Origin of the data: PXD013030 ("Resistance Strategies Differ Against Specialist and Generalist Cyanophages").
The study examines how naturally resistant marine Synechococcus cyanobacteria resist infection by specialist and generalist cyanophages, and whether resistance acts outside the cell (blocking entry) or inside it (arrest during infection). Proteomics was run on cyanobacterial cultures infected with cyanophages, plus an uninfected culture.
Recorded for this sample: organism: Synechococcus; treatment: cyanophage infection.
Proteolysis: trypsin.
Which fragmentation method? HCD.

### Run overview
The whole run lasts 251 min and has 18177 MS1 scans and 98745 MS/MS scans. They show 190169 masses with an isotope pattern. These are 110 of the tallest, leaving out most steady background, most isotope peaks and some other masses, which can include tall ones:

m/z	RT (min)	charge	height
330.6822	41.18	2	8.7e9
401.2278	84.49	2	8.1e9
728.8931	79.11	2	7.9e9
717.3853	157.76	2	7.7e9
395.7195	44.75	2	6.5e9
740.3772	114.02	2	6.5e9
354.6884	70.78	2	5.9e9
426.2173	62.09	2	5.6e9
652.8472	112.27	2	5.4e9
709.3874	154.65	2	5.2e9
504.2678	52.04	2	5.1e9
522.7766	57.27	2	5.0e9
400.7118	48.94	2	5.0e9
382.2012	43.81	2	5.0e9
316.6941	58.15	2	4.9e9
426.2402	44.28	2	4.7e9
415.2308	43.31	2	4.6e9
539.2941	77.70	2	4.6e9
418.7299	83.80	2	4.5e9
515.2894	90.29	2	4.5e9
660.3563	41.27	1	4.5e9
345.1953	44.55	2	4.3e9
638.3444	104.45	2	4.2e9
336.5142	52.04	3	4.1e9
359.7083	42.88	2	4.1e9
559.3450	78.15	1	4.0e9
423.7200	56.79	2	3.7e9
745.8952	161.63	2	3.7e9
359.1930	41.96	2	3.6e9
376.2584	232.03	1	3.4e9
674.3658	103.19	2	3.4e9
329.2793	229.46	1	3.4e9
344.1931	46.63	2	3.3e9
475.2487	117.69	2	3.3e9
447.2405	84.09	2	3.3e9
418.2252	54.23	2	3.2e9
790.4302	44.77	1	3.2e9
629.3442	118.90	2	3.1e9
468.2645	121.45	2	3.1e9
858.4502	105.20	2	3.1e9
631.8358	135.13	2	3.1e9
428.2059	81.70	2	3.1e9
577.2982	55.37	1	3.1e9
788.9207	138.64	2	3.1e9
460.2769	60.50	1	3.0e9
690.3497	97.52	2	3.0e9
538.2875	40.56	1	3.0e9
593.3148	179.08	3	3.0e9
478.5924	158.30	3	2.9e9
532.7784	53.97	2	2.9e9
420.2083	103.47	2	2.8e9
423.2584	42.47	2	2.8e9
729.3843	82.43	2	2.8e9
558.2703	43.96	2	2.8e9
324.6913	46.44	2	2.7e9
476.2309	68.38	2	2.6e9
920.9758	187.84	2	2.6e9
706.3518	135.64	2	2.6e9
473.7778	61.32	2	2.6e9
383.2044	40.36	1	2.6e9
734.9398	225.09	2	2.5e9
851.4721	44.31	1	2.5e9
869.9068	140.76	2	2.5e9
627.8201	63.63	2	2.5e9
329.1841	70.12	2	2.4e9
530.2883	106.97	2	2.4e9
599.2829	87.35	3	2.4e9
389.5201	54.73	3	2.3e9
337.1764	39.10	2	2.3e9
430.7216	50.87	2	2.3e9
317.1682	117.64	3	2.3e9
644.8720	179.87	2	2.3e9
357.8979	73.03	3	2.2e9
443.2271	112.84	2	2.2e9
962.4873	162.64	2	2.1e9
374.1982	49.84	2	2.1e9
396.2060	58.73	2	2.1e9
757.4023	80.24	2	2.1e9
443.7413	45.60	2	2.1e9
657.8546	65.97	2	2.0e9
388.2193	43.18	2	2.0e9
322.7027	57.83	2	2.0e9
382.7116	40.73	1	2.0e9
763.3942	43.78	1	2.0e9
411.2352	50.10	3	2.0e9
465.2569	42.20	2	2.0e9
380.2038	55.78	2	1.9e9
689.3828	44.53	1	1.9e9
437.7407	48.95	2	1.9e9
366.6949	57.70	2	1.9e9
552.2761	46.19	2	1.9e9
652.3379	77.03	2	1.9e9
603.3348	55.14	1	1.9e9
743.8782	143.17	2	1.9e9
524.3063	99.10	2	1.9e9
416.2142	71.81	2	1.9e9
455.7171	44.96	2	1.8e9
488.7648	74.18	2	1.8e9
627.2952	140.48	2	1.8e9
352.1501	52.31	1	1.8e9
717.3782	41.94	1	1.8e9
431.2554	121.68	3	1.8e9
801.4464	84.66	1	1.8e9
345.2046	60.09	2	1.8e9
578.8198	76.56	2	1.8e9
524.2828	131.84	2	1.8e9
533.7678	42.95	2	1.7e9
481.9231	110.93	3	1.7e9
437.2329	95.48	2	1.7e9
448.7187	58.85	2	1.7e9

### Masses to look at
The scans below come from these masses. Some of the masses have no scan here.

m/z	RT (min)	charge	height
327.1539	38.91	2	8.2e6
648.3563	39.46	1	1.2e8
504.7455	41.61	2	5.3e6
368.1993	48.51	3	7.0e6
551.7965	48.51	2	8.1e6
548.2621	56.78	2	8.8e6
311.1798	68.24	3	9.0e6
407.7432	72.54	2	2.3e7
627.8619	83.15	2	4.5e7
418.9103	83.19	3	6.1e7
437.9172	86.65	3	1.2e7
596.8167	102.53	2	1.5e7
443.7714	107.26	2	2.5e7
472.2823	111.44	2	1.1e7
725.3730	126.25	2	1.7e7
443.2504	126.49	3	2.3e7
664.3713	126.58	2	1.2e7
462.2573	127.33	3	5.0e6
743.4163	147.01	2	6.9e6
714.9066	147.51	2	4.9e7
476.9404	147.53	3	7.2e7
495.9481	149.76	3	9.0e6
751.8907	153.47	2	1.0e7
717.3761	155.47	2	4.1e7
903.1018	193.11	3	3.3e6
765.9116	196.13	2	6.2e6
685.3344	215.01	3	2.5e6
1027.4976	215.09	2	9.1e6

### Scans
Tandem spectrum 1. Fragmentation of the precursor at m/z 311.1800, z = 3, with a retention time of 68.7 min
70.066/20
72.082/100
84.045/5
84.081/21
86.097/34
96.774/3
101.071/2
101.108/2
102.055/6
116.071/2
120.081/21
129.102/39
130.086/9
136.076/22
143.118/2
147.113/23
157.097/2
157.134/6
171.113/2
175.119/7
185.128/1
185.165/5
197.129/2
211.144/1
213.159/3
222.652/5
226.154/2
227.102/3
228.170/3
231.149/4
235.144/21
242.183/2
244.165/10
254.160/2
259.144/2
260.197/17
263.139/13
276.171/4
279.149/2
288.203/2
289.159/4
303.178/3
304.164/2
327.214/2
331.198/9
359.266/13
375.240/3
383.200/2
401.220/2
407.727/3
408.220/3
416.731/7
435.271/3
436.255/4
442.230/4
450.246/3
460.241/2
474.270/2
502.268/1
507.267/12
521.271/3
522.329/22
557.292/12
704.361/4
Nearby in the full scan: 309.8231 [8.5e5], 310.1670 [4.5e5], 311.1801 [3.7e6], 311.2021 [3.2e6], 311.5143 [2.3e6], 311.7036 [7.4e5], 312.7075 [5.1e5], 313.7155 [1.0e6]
Explained peaks: immonium P = 70.066 | immonium V = 72.082 | immonium E-18 = 84.045 | immonium K-17 = 84.081 | immonium K = 101.108 | immonium E = 102.055 | immonium F = 120.081 | y(1)-18 = 129.102 | y(1)-17 = 130.086 | y(1) = 147.113 | y(3)-18^2 = 157.097 | b(2)-17 = 211.144 | y(2)-18 = 226.154 | internal PE = 227.102 | b(2) = 228.170 | y(2) = 244.165 | internal KF = 276.171 | y(5)^2 = 279.149 | y(3) = 331.198 | b(3) = 375.240 | y(7)-18^2 = 407.727 | y(7)-17^2 = 408.220 | y(7)^2 = 416.731 | y(4)-18 = 442.230 | y(4) = 460.241 | internal KFPE = 502.268 | y(5) = 557.292 | y(6) = 704.361
Proposed sequence: VKFPESPK
Confidence: 0.99

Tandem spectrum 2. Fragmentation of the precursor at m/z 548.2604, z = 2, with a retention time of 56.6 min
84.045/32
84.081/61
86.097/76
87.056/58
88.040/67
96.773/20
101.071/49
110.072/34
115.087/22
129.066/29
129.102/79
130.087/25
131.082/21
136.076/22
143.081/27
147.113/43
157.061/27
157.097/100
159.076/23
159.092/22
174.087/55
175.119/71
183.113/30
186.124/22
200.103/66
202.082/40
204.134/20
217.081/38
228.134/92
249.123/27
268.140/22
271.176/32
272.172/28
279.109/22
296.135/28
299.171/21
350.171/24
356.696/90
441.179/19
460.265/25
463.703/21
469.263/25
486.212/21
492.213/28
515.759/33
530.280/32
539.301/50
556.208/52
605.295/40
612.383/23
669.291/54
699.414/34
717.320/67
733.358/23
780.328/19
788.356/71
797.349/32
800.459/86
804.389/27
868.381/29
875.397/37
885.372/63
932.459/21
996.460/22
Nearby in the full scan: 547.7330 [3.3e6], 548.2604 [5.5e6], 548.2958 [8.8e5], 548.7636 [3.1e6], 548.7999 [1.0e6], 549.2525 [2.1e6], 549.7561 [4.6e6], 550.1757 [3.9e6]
Explained peaks: immonium Q-17 = 84.045 | immonium K-17 = 84.081 | immonium L/I = 86.097 | immonium D = 88.040 | immonium Q = 101.071 | a(2) = 129.102 | y(1)-17 = 130.087 | y(1) = 147.113 | b(2) = 157.097 | internal GAA = 200.103 | b(3) = 228.134 | a(4) = 271.176 | b(4) = 299.171 | y(3) = 441.179 | y(4)-64 = 492.213 | y(4) = 556.208 | y(5)-64 = 605.295 | y(5) = 669.291 | y(6)-17 = 780.328 | y(6) = 797.349 | y(7)-64 = 804.389 | y(7) = 868.381 | y(9) = 996.460
Proposed sequence: VGAAQIDM[+15.9949]M[+15.9949]K
Confidence: 0.99

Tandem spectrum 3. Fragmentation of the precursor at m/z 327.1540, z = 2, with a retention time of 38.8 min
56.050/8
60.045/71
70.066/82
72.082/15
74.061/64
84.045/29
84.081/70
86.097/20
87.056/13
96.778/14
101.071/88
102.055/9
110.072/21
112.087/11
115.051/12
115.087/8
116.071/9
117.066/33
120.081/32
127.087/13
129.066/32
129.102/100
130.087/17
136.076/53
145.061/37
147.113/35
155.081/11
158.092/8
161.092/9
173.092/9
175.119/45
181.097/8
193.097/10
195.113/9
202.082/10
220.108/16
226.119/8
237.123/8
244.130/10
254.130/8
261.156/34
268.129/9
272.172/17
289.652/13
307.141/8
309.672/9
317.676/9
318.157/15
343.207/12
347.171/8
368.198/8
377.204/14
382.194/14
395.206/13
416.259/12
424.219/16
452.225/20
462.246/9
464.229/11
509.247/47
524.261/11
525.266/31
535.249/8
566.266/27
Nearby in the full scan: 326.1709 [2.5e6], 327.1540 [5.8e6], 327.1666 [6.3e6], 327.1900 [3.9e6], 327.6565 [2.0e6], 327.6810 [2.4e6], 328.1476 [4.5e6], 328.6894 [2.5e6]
Explained peaks: a(1) = 60.045 | immonium R-17 = 112.087 | a(2) = 117.066 | immonium Y = 136.076 | b(2) = 145.061 | y(1)-17 = 158.092 | y(1) = 175.119 | b(3) = 202.082 | y(3) = 395.206 | y(4) = 452.225 | y(5) = 509.247 | y(6) = 566.266
Proposed sequence: SGGGGYR
Confidence: 0.99

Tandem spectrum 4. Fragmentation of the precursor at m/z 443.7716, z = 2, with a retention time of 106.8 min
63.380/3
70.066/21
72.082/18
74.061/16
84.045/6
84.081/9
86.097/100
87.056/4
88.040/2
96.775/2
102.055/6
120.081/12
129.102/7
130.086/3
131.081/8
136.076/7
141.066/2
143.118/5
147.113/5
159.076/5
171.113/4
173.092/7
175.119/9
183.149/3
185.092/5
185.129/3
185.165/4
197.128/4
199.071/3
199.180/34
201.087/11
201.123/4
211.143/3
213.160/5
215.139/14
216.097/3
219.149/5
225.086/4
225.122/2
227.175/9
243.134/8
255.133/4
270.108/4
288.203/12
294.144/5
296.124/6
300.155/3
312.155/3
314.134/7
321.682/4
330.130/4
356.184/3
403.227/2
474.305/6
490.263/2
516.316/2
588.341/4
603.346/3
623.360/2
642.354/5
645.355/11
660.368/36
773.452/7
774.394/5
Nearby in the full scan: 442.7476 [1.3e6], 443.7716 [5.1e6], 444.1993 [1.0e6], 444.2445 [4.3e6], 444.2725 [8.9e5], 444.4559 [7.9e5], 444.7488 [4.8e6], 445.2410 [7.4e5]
Explained peaks: immonium V = 72.082 | immonium E-18 = 84.045 | immonium L/I = 86.097 | immonium E = 102.055 | internal LG-28 = 143.118 | internal LG = 171.113 | y(1) = 175.119 | internal IV-28 = 185.165 | a(2) = 199.180 | internal IV = 213.160 | b(2) = 227.175 | internal LGE = 300.155 | y(6)-18^2 = 321.682 | y(4) = 474.305 | y(5) = 603.346 | y(6)-18 = 642.354 | y(6) = 660.368 | y(7) = 773.452
Proposed sequence: LLGEIVSR
Confidence: 0.95
Apparently also in the isolation window: LEELDIR [z=2] - b(2) = 243.134 | y(2) = 288.203 | y(3) = 403.227 | y(4) = 516.316 | y(5) = 645.355 | y(6) = 774.394

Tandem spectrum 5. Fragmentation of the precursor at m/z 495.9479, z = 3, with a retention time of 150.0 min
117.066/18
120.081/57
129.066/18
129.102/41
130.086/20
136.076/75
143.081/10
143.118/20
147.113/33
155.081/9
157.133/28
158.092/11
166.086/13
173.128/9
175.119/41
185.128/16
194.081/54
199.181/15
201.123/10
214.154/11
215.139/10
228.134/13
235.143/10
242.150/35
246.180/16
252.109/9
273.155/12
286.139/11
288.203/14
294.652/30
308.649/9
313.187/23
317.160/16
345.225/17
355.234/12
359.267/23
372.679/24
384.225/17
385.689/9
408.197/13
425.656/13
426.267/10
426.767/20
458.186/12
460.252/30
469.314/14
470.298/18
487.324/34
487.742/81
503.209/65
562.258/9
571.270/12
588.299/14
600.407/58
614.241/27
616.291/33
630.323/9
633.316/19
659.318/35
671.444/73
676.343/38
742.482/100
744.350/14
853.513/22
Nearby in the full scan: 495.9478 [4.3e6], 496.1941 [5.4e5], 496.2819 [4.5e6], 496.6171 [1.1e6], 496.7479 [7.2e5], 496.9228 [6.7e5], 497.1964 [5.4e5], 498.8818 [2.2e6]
Explained peaks: a(1) = 117.066 | y(1)-18 = 129.102 | y(1)-17 = 130.086 | y(1) = 147.113 | y(2) = 246.180 | b(4)^2 = 252.109 | b(2) = 273.155 | b(5)^2 = 308.649 | internal LQA = 313.187 | internal IQL = 355.234 | y(3) = 359.267 | b(6)^2 = 372.679 | internal LQAA = 384.225 | b(7)^2 = 408.197 | y(4)-18 = 469.314 | y(4)-17 = 470.298 | y(4) = 487.324 | b(4) = 503.209 | a(5) = 588.299 | y(5) = 600.407 | b(5) = 616.291 | y(6) = 671.444 | y(7) = 742.482 | b(6) = 744.350 | y(8)-17 = 853.513
Proposed sequence: [+57.0215]-SKDDLQAAIQLVK
Confidence: 0.40
Other candidates: SK[+57.0215]DDLQAAIQLVK (0.30)
The fragments leave the site open.

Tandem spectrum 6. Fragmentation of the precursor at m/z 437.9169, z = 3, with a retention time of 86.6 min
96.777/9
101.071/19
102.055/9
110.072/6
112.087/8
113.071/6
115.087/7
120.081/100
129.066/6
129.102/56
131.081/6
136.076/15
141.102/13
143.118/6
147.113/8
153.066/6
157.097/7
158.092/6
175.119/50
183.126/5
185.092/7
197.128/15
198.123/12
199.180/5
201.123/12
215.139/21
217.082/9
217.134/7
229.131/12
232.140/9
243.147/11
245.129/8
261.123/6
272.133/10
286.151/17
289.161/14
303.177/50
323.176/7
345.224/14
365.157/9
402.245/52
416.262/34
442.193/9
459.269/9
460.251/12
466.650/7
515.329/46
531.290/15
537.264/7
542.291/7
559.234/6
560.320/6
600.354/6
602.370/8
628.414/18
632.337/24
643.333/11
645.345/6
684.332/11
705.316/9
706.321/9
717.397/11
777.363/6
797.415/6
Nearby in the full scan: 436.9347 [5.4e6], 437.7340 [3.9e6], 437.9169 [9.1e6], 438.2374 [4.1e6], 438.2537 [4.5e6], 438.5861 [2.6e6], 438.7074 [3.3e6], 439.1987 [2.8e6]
Explained peaks: immonium Q = 101.071 | immonium E = 102.055 | immonium R-17 = 112.087 | b(2)-18^2 = 113.071 | y(1)-17 = 158.092 | y(1) = 175.119 | b(2) = 243.147 | y(2)-17 = 272.133 | y(2) = 289.161 | y(3) = 402.245 | internal PSEQ = 442.193 | y(4) = 515.329 | y(5) = 628.414 | b(6) = 684.332 | b(7) = 797.415
Proposed sequence: [+57.0215]-GKPSEQLLINR
Confidence: 0.40
Other candidates: GK[+57.0215]PSEQLLINR (0.20)
The fragments leave the site open.

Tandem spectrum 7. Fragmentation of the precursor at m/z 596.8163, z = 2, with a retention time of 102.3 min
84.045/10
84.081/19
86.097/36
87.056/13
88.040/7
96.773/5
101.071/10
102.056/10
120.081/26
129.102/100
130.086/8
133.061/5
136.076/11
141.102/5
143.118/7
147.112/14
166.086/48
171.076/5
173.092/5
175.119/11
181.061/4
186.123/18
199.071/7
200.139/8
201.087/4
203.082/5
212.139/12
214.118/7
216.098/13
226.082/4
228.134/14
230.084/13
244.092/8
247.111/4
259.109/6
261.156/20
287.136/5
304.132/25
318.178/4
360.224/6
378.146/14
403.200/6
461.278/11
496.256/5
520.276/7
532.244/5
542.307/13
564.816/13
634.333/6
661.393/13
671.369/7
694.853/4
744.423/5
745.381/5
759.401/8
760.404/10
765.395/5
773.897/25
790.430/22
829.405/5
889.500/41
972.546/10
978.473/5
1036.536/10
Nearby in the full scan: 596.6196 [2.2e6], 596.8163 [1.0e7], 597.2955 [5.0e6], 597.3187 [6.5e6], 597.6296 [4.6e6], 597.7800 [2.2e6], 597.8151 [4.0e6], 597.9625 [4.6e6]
Explained peaks: immonium E-18 = 84.045 | immonium K-17 = 84.081 | immonium L/I = 86.097 | immonium E = 102.056 | a(1) = 129.102 | y(1)-17 = 130.086 | y(1) = 147.112 | y(2)-18 = 186.123 | internal VGG = 214.118 | y(3) = 261.156 | b(2) = 304.132 | y(4) = 360.224 | b(3) = 403.200 | b(4) = 532.244 | precursor-64^2 = 564.816 | y(7) = 661.393 | y(8) = 790.430 | y(9) = 889.500 | y(10) = 1036.536
Proposed sequence: [+57.0215]-VM[+15.9949]VESITVGGK
Confidence: 0.85

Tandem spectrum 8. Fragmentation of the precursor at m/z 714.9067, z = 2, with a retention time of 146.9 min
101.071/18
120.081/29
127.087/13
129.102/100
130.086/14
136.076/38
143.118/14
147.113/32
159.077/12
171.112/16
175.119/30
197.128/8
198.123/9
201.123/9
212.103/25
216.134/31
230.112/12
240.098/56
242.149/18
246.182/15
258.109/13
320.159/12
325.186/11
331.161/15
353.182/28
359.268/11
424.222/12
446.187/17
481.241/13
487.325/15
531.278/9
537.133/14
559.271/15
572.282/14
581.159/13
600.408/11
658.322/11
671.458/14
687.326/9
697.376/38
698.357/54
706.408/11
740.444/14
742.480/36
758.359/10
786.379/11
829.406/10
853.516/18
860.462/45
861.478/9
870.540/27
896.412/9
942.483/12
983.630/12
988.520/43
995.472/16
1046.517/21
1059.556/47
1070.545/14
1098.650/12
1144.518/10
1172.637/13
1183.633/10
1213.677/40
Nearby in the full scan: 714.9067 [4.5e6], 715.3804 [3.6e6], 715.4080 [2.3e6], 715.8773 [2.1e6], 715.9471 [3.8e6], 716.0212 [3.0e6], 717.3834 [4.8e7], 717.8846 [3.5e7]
Explained peaks: immonium Q = 101.071 | y(1)-18 = 129.102 | y(1)-17 = 130.086 | y(1) = 147.113 | b(2)-18 = 198.123 | b(2) = 216.134 | y(2) = 246.182 | b(3) = 331.161 | y(3) = 359.268 | b(4) = 446.187 | y(4) = 487.325 | a(5) = 531.278 | b(5) = 559.271 | y(5) = 600.408 | b(6) = 687.326 | y(7) = 742.480 | b(7) = 758.359 | b(8) = 829.406 | y(8)-17 = 853.516 | y(8) = 870.540 | b(9) = 942.483 | y(9) = 983.630 | b(10) = 1070.545 | y(10) = 1098.650 | b(11) = 1183.633 | y(11) = 1213.677
Proposed sequence: SKDDLQAAIQLVK
Confidence: 0.99

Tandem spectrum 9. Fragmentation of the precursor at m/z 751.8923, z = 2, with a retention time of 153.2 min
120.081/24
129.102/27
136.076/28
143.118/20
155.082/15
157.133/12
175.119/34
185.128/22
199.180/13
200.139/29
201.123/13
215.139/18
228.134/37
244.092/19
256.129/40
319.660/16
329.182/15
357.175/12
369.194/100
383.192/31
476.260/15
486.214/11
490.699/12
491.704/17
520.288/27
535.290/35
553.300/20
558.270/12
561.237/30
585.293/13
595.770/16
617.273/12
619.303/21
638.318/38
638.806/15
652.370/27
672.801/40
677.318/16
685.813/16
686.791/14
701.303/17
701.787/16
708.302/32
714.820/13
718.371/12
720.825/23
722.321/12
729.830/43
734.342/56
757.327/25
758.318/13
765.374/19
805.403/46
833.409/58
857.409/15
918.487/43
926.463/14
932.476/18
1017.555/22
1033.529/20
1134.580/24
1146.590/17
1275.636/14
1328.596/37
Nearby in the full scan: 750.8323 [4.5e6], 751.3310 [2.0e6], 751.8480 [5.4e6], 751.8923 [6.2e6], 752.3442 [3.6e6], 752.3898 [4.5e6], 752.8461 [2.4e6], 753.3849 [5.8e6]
Explained peaks: -
Proposed sequence: unknown

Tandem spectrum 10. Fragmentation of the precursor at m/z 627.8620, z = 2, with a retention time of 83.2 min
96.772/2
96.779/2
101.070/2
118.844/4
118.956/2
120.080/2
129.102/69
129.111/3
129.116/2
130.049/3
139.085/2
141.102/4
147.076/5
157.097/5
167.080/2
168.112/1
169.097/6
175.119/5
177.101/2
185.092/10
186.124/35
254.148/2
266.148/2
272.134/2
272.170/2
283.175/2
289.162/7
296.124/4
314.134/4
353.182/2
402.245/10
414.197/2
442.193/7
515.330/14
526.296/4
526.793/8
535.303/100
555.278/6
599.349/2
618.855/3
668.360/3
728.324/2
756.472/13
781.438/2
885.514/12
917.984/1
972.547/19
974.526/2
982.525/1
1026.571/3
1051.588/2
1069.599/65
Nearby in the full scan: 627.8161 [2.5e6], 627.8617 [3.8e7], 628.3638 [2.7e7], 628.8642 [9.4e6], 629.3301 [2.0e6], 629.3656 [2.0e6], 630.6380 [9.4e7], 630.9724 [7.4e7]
Explained peaks: immonium Q = 101.070 | internal PS-28 = 157.097 | internal PS-18 = 167.080 | b(2)-18 = 168.112 | b(2)-17 = 169.097 | y(1) = 175.119 | internal PS = 185.092 | b(2) = 186.124 | b(3)-17 = 266.148 | y(2)-17 = 272.134 | b(3) = 283.175 | y(2) = 289.162 | internal PSE-18 = 296.124 | internal PSE = 314.134 | b(4)-17 = 353.182 | y(3) = 402.245 | internal PSEQ = 442.193 | y(4) = 515.330 | y(9)-18^2 = 526.296 | y(9)-17^2 = 526.793 | y(9)^2 = 535.303 | internal PSEQL = 555.278 | y(10)^2 = 599.349 | precursor-18^2 = 618.855 | internal PSEQLL = 668.360 | y(6) = 756.472 | y(7) = 885.514 | y(8) = 972.547 | y(9)-18 = 1051.588 | y(9) = 1069.599
Proposed sequence: GKPSEQLLINR
Confidence: 0.99

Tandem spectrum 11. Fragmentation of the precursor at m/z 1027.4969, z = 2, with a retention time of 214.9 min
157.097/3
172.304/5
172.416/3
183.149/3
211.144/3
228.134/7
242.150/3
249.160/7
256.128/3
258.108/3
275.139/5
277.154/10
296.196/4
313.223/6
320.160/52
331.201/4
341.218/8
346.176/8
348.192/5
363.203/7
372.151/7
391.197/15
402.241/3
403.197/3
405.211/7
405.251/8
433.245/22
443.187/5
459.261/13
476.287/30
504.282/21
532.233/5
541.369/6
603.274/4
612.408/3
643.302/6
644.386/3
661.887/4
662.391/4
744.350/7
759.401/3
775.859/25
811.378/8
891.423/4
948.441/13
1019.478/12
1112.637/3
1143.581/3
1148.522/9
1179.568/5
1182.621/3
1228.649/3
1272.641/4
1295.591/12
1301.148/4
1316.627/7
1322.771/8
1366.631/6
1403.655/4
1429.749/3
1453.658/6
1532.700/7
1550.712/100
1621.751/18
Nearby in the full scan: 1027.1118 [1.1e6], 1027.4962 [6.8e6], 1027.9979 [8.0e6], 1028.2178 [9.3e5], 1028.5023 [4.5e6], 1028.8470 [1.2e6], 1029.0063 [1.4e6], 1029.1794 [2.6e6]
Explained peaks: b(2) = 157.097 | internal YL-28 = 249.160 | internal APS = 256.128 | internal EAG = 258.108 | internal YL = 277.154 | b(3) = 320.160 | internal YLA = 348.192 | y(3) = 372.151 | internal PSAF = 403.197 | a(4) = 405.251 | b(4) = 433.245 | y(4) = 443.187 | a(5) = 476.287 | b(5) = 504.282 | internal PSAFEA = 603.274 | y(6) = 643.302 | y(7) = 744.350 | b(8) = 759.401 | y(15)^2 = 775.859 | y(16)^2 = 811.378 | y(8) = 891.423 | y(9) = 948.441 | y(10) = 1019.478 | y(11) = 1148.522 | y(12) = 1295.591 | y(13) = 1366.631 | y(14) = 1453.658 | y(15)-18 = 1532.700 | y(15) = 1550.712 | y(16) = 1621.751
Proposed sequence: GVYLAPSAFEAGFTSLAHSE
Confidence: 0.99

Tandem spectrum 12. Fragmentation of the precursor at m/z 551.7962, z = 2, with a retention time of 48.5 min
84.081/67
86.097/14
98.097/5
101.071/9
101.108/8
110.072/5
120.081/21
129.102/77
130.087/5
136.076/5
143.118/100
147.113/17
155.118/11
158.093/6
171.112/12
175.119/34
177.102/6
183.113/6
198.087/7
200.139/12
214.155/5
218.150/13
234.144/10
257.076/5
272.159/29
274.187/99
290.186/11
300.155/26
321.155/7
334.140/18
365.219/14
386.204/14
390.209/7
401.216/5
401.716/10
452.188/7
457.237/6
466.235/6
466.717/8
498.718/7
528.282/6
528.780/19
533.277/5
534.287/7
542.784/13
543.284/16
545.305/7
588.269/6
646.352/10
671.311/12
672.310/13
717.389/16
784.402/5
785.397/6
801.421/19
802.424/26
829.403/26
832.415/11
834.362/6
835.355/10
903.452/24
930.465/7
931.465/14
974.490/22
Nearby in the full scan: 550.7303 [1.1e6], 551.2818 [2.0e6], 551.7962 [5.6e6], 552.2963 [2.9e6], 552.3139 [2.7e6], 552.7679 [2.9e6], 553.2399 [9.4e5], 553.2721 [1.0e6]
Explained peaks: immonium K-17 = 84.081 | a(1) = 101.108 | y(1)-17 = 158.093 | y(1) = 175.119 | b(2)-17 = 183.113 | b(2) = 200.139 | y(2) = 274.187 | b(4) = 386.204 | b(5) = 457.237 | y(5)-17 = 528.282 | precursor-17^2 = 543.284 | y(5) = 545.305 | y(6) = 646.352 | y(7) = 717.389 | b(9) = 829.403 | y(8) = 832.415 | y(9) = 903.452 | y(10) = 974.490
Proposed sequence: KAADATGVDVR
Confidence: 0.99

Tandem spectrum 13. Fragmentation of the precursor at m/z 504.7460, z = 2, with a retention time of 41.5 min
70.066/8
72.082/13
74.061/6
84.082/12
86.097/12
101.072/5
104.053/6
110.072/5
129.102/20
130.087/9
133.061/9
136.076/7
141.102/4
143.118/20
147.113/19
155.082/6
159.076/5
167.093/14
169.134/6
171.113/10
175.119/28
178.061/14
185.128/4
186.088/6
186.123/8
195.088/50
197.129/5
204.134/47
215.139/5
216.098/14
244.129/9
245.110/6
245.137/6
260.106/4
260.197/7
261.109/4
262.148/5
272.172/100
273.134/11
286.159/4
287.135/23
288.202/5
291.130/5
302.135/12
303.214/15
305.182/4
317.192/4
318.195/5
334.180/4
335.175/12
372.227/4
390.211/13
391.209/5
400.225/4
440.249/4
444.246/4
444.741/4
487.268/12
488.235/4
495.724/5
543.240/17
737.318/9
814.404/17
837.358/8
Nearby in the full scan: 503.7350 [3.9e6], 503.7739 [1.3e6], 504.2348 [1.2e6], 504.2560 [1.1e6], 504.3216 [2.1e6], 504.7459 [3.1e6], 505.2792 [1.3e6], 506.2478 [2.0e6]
Explained peaks: immonium P = 70.066 | immonium V = 72.082 | immonium H = 110.072 | a(2) = 167.093 | y(1) = 175.119 | b(2) = 195.088 | internal VSG = 244.129 | y(2) = 272.172 | b(4) = 391.209 | internal PVSGSD = 543.240 | b(8) = 737.318 | y(8) = 814.404
Proposed sequence: GHPVSGSDPR
Confidence: 0.90

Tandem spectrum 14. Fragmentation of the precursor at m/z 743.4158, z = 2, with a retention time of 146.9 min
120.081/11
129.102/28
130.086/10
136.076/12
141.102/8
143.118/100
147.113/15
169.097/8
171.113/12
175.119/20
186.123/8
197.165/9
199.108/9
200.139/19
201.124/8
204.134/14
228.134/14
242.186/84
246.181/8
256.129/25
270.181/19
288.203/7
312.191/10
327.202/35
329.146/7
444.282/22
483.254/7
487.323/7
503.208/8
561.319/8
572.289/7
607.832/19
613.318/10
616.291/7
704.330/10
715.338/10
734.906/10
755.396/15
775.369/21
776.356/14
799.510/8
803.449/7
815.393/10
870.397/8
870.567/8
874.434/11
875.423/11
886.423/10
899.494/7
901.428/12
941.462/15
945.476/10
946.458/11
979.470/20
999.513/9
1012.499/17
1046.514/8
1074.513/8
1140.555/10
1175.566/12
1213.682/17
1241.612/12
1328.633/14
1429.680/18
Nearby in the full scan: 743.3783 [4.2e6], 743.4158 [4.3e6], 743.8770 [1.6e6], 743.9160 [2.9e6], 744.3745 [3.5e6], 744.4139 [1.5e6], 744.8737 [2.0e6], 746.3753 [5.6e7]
Explained peaks: y(1)-18 = 129.102 | y(1)-17 = 130.086 | y(1) = 147.113 | y(2) = 246.181 | b(2)-17 = 256.129 | y(4) = 487.323 | b(4) = 503.208 | b(5) = 616.291 | precursor-17^2 = 734.906 | b(7) = 815.393 | b(8) = 886.423 | b(9) = 999.513 | y(11) = 1213.682
Proposed sequence: SK[+57.0215]DDLQAAIQLVK
Confidence: 0.20
Other candidates: [+57.0215]-SKDDLQAAIQLVK (0.15)
The fragments leave the site open.

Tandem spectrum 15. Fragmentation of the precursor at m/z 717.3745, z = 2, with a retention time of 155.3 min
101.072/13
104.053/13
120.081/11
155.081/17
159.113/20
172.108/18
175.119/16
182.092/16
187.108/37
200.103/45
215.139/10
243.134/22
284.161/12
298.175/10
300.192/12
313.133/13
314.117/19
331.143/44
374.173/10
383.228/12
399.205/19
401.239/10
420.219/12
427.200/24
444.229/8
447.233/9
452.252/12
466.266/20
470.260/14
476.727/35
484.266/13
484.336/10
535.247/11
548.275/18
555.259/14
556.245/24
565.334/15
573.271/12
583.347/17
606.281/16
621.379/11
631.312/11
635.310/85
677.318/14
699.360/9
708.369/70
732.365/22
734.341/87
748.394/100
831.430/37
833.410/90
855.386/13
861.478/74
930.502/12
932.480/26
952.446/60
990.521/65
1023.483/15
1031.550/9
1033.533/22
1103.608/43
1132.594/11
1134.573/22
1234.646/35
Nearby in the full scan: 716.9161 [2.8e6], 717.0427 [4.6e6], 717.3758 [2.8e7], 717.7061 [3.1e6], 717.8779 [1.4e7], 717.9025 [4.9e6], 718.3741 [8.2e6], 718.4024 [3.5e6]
Explained peaks: a(1) = 101.072 | immonium M = 104.053 | a(2) = 172.108 | y(1) = 175.119 | b(2)-18 = 182.092 | b(2) = 200.103 | internal LE-28 = 215.139 | internal LE = 243.134 | b(3)-18 = 313.133 | b(3)-17 = 314.117 | b(3) = 331.143 | internal MLE = 374.173 | b(4)-17 = 427.200 | b(4) = 444.229 | y(4) = 447.233 | y(5) = 548.275 | b(5)-18 = 555.259 | b(5)-17 = 556.245 | b(5) = 573.271 | y(6) = 635.310 | precursor-18^2 = 708.369 | y(7) = 748.394 | y(8) = 861.478 | y(9) = 990.521 | y(10) = 1103.608 | y(11) = 1234.646
Proposed sequence: QAMLEILSTNTGR
Confidence: 0.99

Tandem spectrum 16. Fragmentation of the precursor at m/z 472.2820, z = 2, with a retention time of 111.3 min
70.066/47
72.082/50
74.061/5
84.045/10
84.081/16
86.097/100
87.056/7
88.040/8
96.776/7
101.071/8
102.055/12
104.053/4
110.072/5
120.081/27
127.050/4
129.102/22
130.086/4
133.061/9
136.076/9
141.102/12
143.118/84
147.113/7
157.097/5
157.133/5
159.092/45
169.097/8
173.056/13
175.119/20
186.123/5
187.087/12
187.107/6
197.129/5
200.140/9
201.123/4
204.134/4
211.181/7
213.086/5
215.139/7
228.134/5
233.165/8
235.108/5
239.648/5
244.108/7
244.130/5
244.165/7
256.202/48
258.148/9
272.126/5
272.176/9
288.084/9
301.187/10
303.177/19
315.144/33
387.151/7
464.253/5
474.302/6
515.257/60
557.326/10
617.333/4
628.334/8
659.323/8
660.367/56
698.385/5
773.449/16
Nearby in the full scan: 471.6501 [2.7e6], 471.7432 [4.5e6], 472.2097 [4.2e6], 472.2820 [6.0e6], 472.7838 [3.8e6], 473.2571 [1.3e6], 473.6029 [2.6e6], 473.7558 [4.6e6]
Relative to scan 4, the neutral mass is about 57.02 Da heavier. The peaks in common include scan 4's y(1), y(4), y(6) and y(7).
Explained peaks: immonium V = 72.082 | immonium E-18 = 84.045 | immonium L/I = 86.097 | immonium E = 102.055 | a(1) = 143.118 | y(1) = 175.119 | a(2) = 256.202 | y(4) = 474.302 | y(6) = 660.367 | y(7) = 773.449
Proposed sequence: [+57.0215]-LLGEIVSR
Confidence: 0.60

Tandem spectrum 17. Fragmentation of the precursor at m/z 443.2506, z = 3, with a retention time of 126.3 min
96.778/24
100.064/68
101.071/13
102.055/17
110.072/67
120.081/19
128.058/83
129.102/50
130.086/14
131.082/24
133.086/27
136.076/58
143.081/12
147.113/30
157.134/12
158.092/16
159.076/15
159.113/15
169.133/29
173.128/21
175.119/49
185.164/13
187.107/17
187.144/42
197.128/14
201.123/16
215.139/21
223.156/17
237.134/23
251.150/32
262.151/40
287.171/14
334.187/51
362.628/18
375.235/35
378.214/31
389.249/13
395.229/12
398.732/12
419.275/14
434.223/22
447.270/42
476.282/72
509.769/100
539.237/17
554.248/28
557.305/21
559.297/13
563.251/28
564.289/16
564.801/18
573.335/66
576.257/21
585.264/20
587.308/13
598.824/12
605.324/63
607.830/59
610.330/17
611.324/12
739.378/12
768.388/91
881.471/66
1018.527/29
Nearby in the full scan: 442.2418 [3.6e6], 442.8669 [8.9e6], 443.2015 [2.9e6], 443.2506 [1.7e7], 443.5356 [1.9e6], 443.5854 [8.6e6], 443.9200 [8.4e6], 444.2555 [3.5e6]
Explained peaks: immonium E = 102.055 | immonium H = 110.072 | immonium Y = 136.076 | y(1)-17 = 158.092 | internal PV-28 = 169.133 | internal IS-28 = 173.128 | y(1) = 175.119 | internal TI-28 = 187.144 | internal PV = 197.128 | internal IS = 201.123 | internal TI = 215.139 | internal HL-28 = 223.156 | internal VH = 237.134 | internal HL = 251.150 | y(2) = 262.151 | internal PVH = 334.187 | y(3) = 375.235 | a(4) = 419.275 | b(4) = 447.270 | y(4) = 476.282 | y(8)^2 = 509.769 | y(5)-18 = 587.308 | y(10)-18^2 = 598.824 | y(5) = 605.324 | y(10)^2 = 607.830 | internal PVHLY = 610.330 | internal PVHLYE = 739.378 | y(6) = 768.388 | y(7) = 881.471 | y(8) = 1018.527
Proposed sequence: LPVHLYETISR
Confidence: 0.99

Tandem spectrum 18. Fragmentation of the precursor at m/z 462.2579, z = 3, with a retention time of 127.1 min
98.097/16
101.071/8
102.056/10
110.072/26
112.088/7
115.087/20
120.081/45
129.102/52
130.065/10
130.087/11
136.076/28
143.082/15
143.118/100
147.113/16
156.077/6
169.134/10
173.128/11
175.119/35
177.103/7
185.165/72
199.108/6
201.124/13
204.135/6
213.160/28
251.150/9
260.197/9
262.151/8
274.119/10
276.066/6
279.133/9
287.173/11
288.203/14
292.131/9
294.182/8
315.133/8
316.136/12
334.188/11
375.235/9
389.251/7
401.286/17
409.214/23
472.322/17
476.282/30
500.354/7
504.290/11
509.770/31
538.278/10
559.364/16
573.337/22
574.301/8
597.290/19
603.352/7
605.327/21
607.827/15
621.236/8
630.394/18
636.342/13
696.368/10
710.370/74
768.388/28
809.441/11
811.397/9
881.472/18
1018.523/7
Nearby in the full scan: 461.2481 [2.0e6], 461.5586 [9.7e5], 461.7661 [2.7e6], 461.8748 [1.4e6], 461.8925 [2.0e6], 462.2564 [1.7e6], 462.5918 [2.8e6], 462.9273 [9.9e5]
Against scan 17, this peptide measures about 57.02 Da heavier. Shared peaks include scan 17's y(3), y(4), y(5), y(6), y(7), y(8), y(8)^2 and y(10)^2. Moved by the same mass: scan 17's b(4) to 504.290.
Explained peaks: immonium E = 102.056 | immonium H = 110.072 | immonium R-17 = 112.088 | immonium Y = 136.076 | a(1) = 143.118 | y(1) = 175.119 | y(2) = 262.151 | internal PVH = 334.188 | y(3) = 375.235 | y(4) = 476.282 | b(4) = 504.290 | y(8)^2 = 509.770 | y(5) = 605.327 | y(10)^2 = 607.827 | y(6) = 768.388 | y(7) = 881.472 | y(8) = 1018.523
Proposed sequence: [+57.0215]-LPVHLYETISR
Confidence: 0.65

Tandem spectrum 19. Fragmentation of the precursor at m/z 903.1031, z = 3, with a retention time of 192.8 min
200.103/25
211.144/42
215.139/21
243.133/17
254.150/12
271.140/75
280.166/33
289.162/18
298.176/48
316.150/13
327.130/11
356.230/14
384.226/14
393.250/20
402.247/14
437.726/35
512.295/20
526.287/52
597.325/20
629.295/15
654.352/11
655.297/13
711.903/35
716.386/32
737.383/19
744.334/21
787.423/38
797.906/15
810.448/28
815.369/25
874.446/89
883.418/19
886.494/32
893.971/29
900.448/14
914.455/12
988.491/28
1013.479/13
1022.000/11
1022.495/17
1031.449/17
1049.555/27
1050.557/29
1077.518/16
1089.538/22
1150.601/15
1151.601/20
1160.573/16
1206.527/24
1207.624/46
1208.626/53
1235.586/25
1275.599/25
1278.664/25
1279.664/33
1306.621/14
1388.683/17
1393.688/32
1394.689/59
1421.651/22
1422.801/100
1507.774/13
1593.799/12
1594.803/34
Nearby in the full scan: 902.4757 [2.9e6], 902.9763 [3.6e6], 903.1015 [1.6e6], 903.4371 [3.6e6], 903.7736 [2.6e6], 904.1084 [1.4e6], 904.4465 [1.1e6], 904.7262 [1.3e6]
Explained peaks: a(2) = 215.139 | b(2) = 243.133 | y(2) = 289.162 | internal PGGD = 327.130 | y(3) = 402.247 | y(7)^2 = 437.726 | y(11)-18^2 = 629.295 | y(7)-64 = 810.448 | y(7) = 874.446 | y(8) = 988.491 | y(20)-17^2 = 1013.479 | y(20)^2 = 1022.000 | y(20)^2 M+1 = 1022.495 | y(9) = 1089.538 | y(10) = 1160.573 | b(13) = 1206.527 | y(11) = 1275.599 | y(12) = 1388.683
Proposed sequence: EIFSTSPGGDSGAILDATNPM[+15.9949]DLINR
Confidence: 0.90

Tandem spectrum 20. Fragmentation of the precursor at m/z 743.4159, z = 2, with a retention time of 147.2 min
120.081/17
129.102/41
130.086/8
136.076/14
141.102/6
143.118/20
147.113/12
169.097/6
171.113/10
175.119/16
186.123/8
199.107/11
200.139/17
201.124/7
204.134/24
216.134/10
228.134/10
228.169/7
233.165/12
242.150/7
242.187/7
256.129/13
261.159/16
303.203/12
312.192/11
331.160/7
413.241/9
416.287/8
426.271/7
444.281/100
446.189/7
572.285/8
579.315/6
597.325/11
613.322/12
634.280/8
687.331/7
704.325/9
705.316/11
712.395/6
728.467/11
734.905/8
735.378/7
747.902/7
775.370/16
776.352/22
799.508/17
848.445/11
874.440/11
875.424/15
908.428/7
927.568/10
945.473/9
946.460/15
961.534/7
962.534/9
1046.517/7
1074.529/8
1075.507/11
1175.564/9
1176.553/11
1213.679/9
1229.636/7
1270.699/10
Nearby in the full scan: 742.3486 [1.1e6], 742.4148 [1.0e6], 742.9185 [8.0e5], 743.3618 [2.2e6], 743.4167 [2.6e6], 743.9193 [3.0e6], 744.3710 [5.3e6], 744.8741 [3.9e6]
Explained peaks: -
Proposed sequence: no peptide assigned

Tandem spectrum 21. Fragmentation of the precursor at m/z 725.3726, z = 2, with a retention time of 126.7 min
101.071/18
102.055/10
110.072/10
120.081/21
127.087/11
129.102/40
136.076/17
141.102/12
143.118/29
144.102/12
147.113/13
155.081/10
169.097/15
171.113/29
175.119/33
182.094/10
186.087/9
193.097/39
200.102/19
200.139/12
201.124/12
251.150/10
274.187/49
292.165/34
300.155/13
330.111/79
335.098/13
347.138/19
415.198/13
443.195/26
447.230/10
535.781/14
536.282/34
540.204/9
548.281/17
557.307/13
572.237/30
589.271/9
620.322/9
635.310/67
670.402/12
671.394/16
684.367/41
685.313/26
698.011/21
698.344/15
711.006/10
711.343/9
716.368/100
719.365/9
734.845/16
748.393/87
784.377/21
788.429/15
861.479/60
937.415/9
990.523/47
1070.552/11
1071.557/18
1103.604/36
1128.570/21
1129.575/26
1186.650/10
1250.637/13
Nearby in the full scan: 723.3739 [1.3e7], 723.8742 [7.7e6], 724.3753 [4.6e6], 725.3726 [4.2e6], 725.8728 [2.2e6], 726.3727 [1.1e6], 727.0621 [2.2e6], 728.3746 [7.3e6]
Compared with scan 15, the neutral mass is about 16.00 Da heavier. Recurring here: that scan's y(1), y(4), y(5), y(6), y(7), y(8), y(9) and y(10). Shifted by that mass: that scan's b(3) to 347.138, b(5) to 589.271, y(11) to 1250.637.
Explained peaks: a(1) = 101.071 | immonium E = 102.055 | y(1) = 175.119 | b(2)-18 = 182.094 | b(2) = 200.102 | internal LS = 201.124 | b(3)-17 = 330.111 | b(3) = 347.138 | b(4)-17 = 443.195 | y(4) = 447.230 | y(5) = 548.281 | b(5)-17 = 572.237 | b(5) = 589.271 | y(6) = 635.310 | precursor-18^2 = 716.368 | y(7) = 748.393 | y(8) = 861.479 | y(9) = 990.523 | y(10) = 1103.604 | y(11) = 1250.637
Proposed sequence: QAM[+15.9949]LEILSTNTGR
Confidence: 0.99

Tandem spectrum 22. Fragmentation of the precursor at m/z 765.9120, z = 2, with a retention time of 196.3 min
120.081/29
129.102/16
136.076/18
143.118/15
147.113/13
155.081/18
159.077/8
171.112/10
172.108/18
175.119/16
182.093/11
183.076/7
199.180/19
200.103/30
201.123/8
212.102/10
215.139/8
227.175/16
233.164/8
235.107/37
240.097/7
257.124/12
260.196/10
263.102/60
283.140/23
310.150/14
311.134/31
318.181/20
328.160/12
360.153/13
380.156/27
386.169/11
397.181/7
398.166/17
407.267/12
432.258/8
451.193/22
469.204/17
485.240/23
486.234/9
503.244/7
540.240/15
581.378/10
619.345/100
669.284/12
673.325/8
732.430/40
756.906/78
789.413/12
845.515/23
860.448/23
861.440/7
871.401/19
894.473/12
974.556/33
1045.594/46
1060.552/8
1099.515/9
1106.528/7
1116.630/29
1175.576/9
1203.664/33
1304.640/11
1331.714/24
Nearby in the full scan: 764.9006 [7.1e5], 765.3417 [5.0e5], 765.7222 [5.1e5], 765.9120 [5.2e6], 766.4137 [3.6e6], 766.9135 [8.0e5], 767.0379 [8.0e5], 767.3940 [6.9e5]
Explained peaks: immonium F = 120.081 | y(1)-18 = 129.102 | y(1) = 147.113 | internal AS = 159.077 | a(2) = 172.108 | b(2)-18 = 182.093 | b(2)-17 = 183.076 | internal IL-28 = 199.180 | b(2) = 200.103 | internal IL = 227.175 | internal DF-28 = 235.107 | b(3)-17 = 240.097 | b(3) = 257.124 | y(2) = 260.196 | internal DF = 263.102 | b(4)-18 = 310.150 | b(4)-17 = 311.134 | b(4) = 328.160 | internal PDF = 360.153 | b(5)-18 = 397.181 | b(5)-17 = 398.166 | y(3) = 407.267 | b(6)-17 = 469.204 | b(6) = 486.234 | b(7)-17 = 540.240 | y(5) = 619.345 | b(8)-17 = 669.284 | y(6) = 732.430 | precursor-18^2 = 756.906 | y(7) = 845.515 | b(10)-18 = 894.473 | y(8) = 974.556 | y(9) = 1045.594 | y(10) = 1116.630 | y(11) = 1203.664 | y(13) = 1331.714
Proposed sequence: QAGASAAEILPDFLK
Confidence: 0.99

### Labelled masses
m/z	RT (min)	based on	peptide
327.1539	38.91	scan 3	SGGGGYR
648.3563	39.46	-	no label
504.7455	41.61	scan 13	GHPVSGSDPR
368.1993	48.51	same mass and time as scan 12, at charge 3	KAADATGVDVR
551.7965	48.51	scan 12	KAADATGVDVR
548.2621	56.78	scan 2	VGAAQIDM[+15.9949]M[+15.9949]K
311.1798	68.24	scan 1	VKFPESPK
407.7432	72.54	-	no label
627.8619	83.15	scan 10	GKPSEQLLINR
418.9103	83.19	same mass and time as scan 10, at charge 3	GKPSEQLLINR
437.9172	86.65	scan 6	[+57.0215]-GKPSEQLLINR (only a guess)
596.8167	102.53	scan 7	[+57.0215]-VM[+15.9949]VESITVGGK
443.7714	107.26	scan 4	LLGEIVSR
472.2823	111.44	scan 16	[+57.0215]-LLGEIVSR (uncertain)
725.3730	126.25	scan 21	QAM[+15.9949]LEILSTNTGR
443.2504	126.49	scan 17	LPVHLYETISR
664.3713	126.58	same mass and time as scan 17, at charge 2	LPVHLYETISR
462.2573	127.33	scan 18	[+57.0215]-LPVHLYETISR (uncertain)
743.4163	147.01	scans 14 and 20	SK[+57.0215]DDLQAAIQLVK (only a guess)
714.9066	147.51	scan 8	SKDDLQAAIQLVK
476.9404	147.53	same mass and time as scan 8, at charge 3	SKDDLQAAIQLVK
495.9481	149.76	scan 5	[+57.0215]-SKDDLQAAIQLVK (only a guess)
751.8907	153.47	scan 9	no label
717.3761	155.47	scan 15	QAMLEILSTNTGR
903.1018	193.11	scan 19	EIFSTSPGGDSGAILDATNPM[+15.9949]DLINR
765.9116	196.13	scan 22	QAGASAAEILPDFLK
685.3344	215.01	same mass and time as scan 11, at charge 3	GVYLAPSAFEAGFTSLAHSE
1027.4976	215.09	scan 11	GVYLAPSAFEAGFTSLAHSE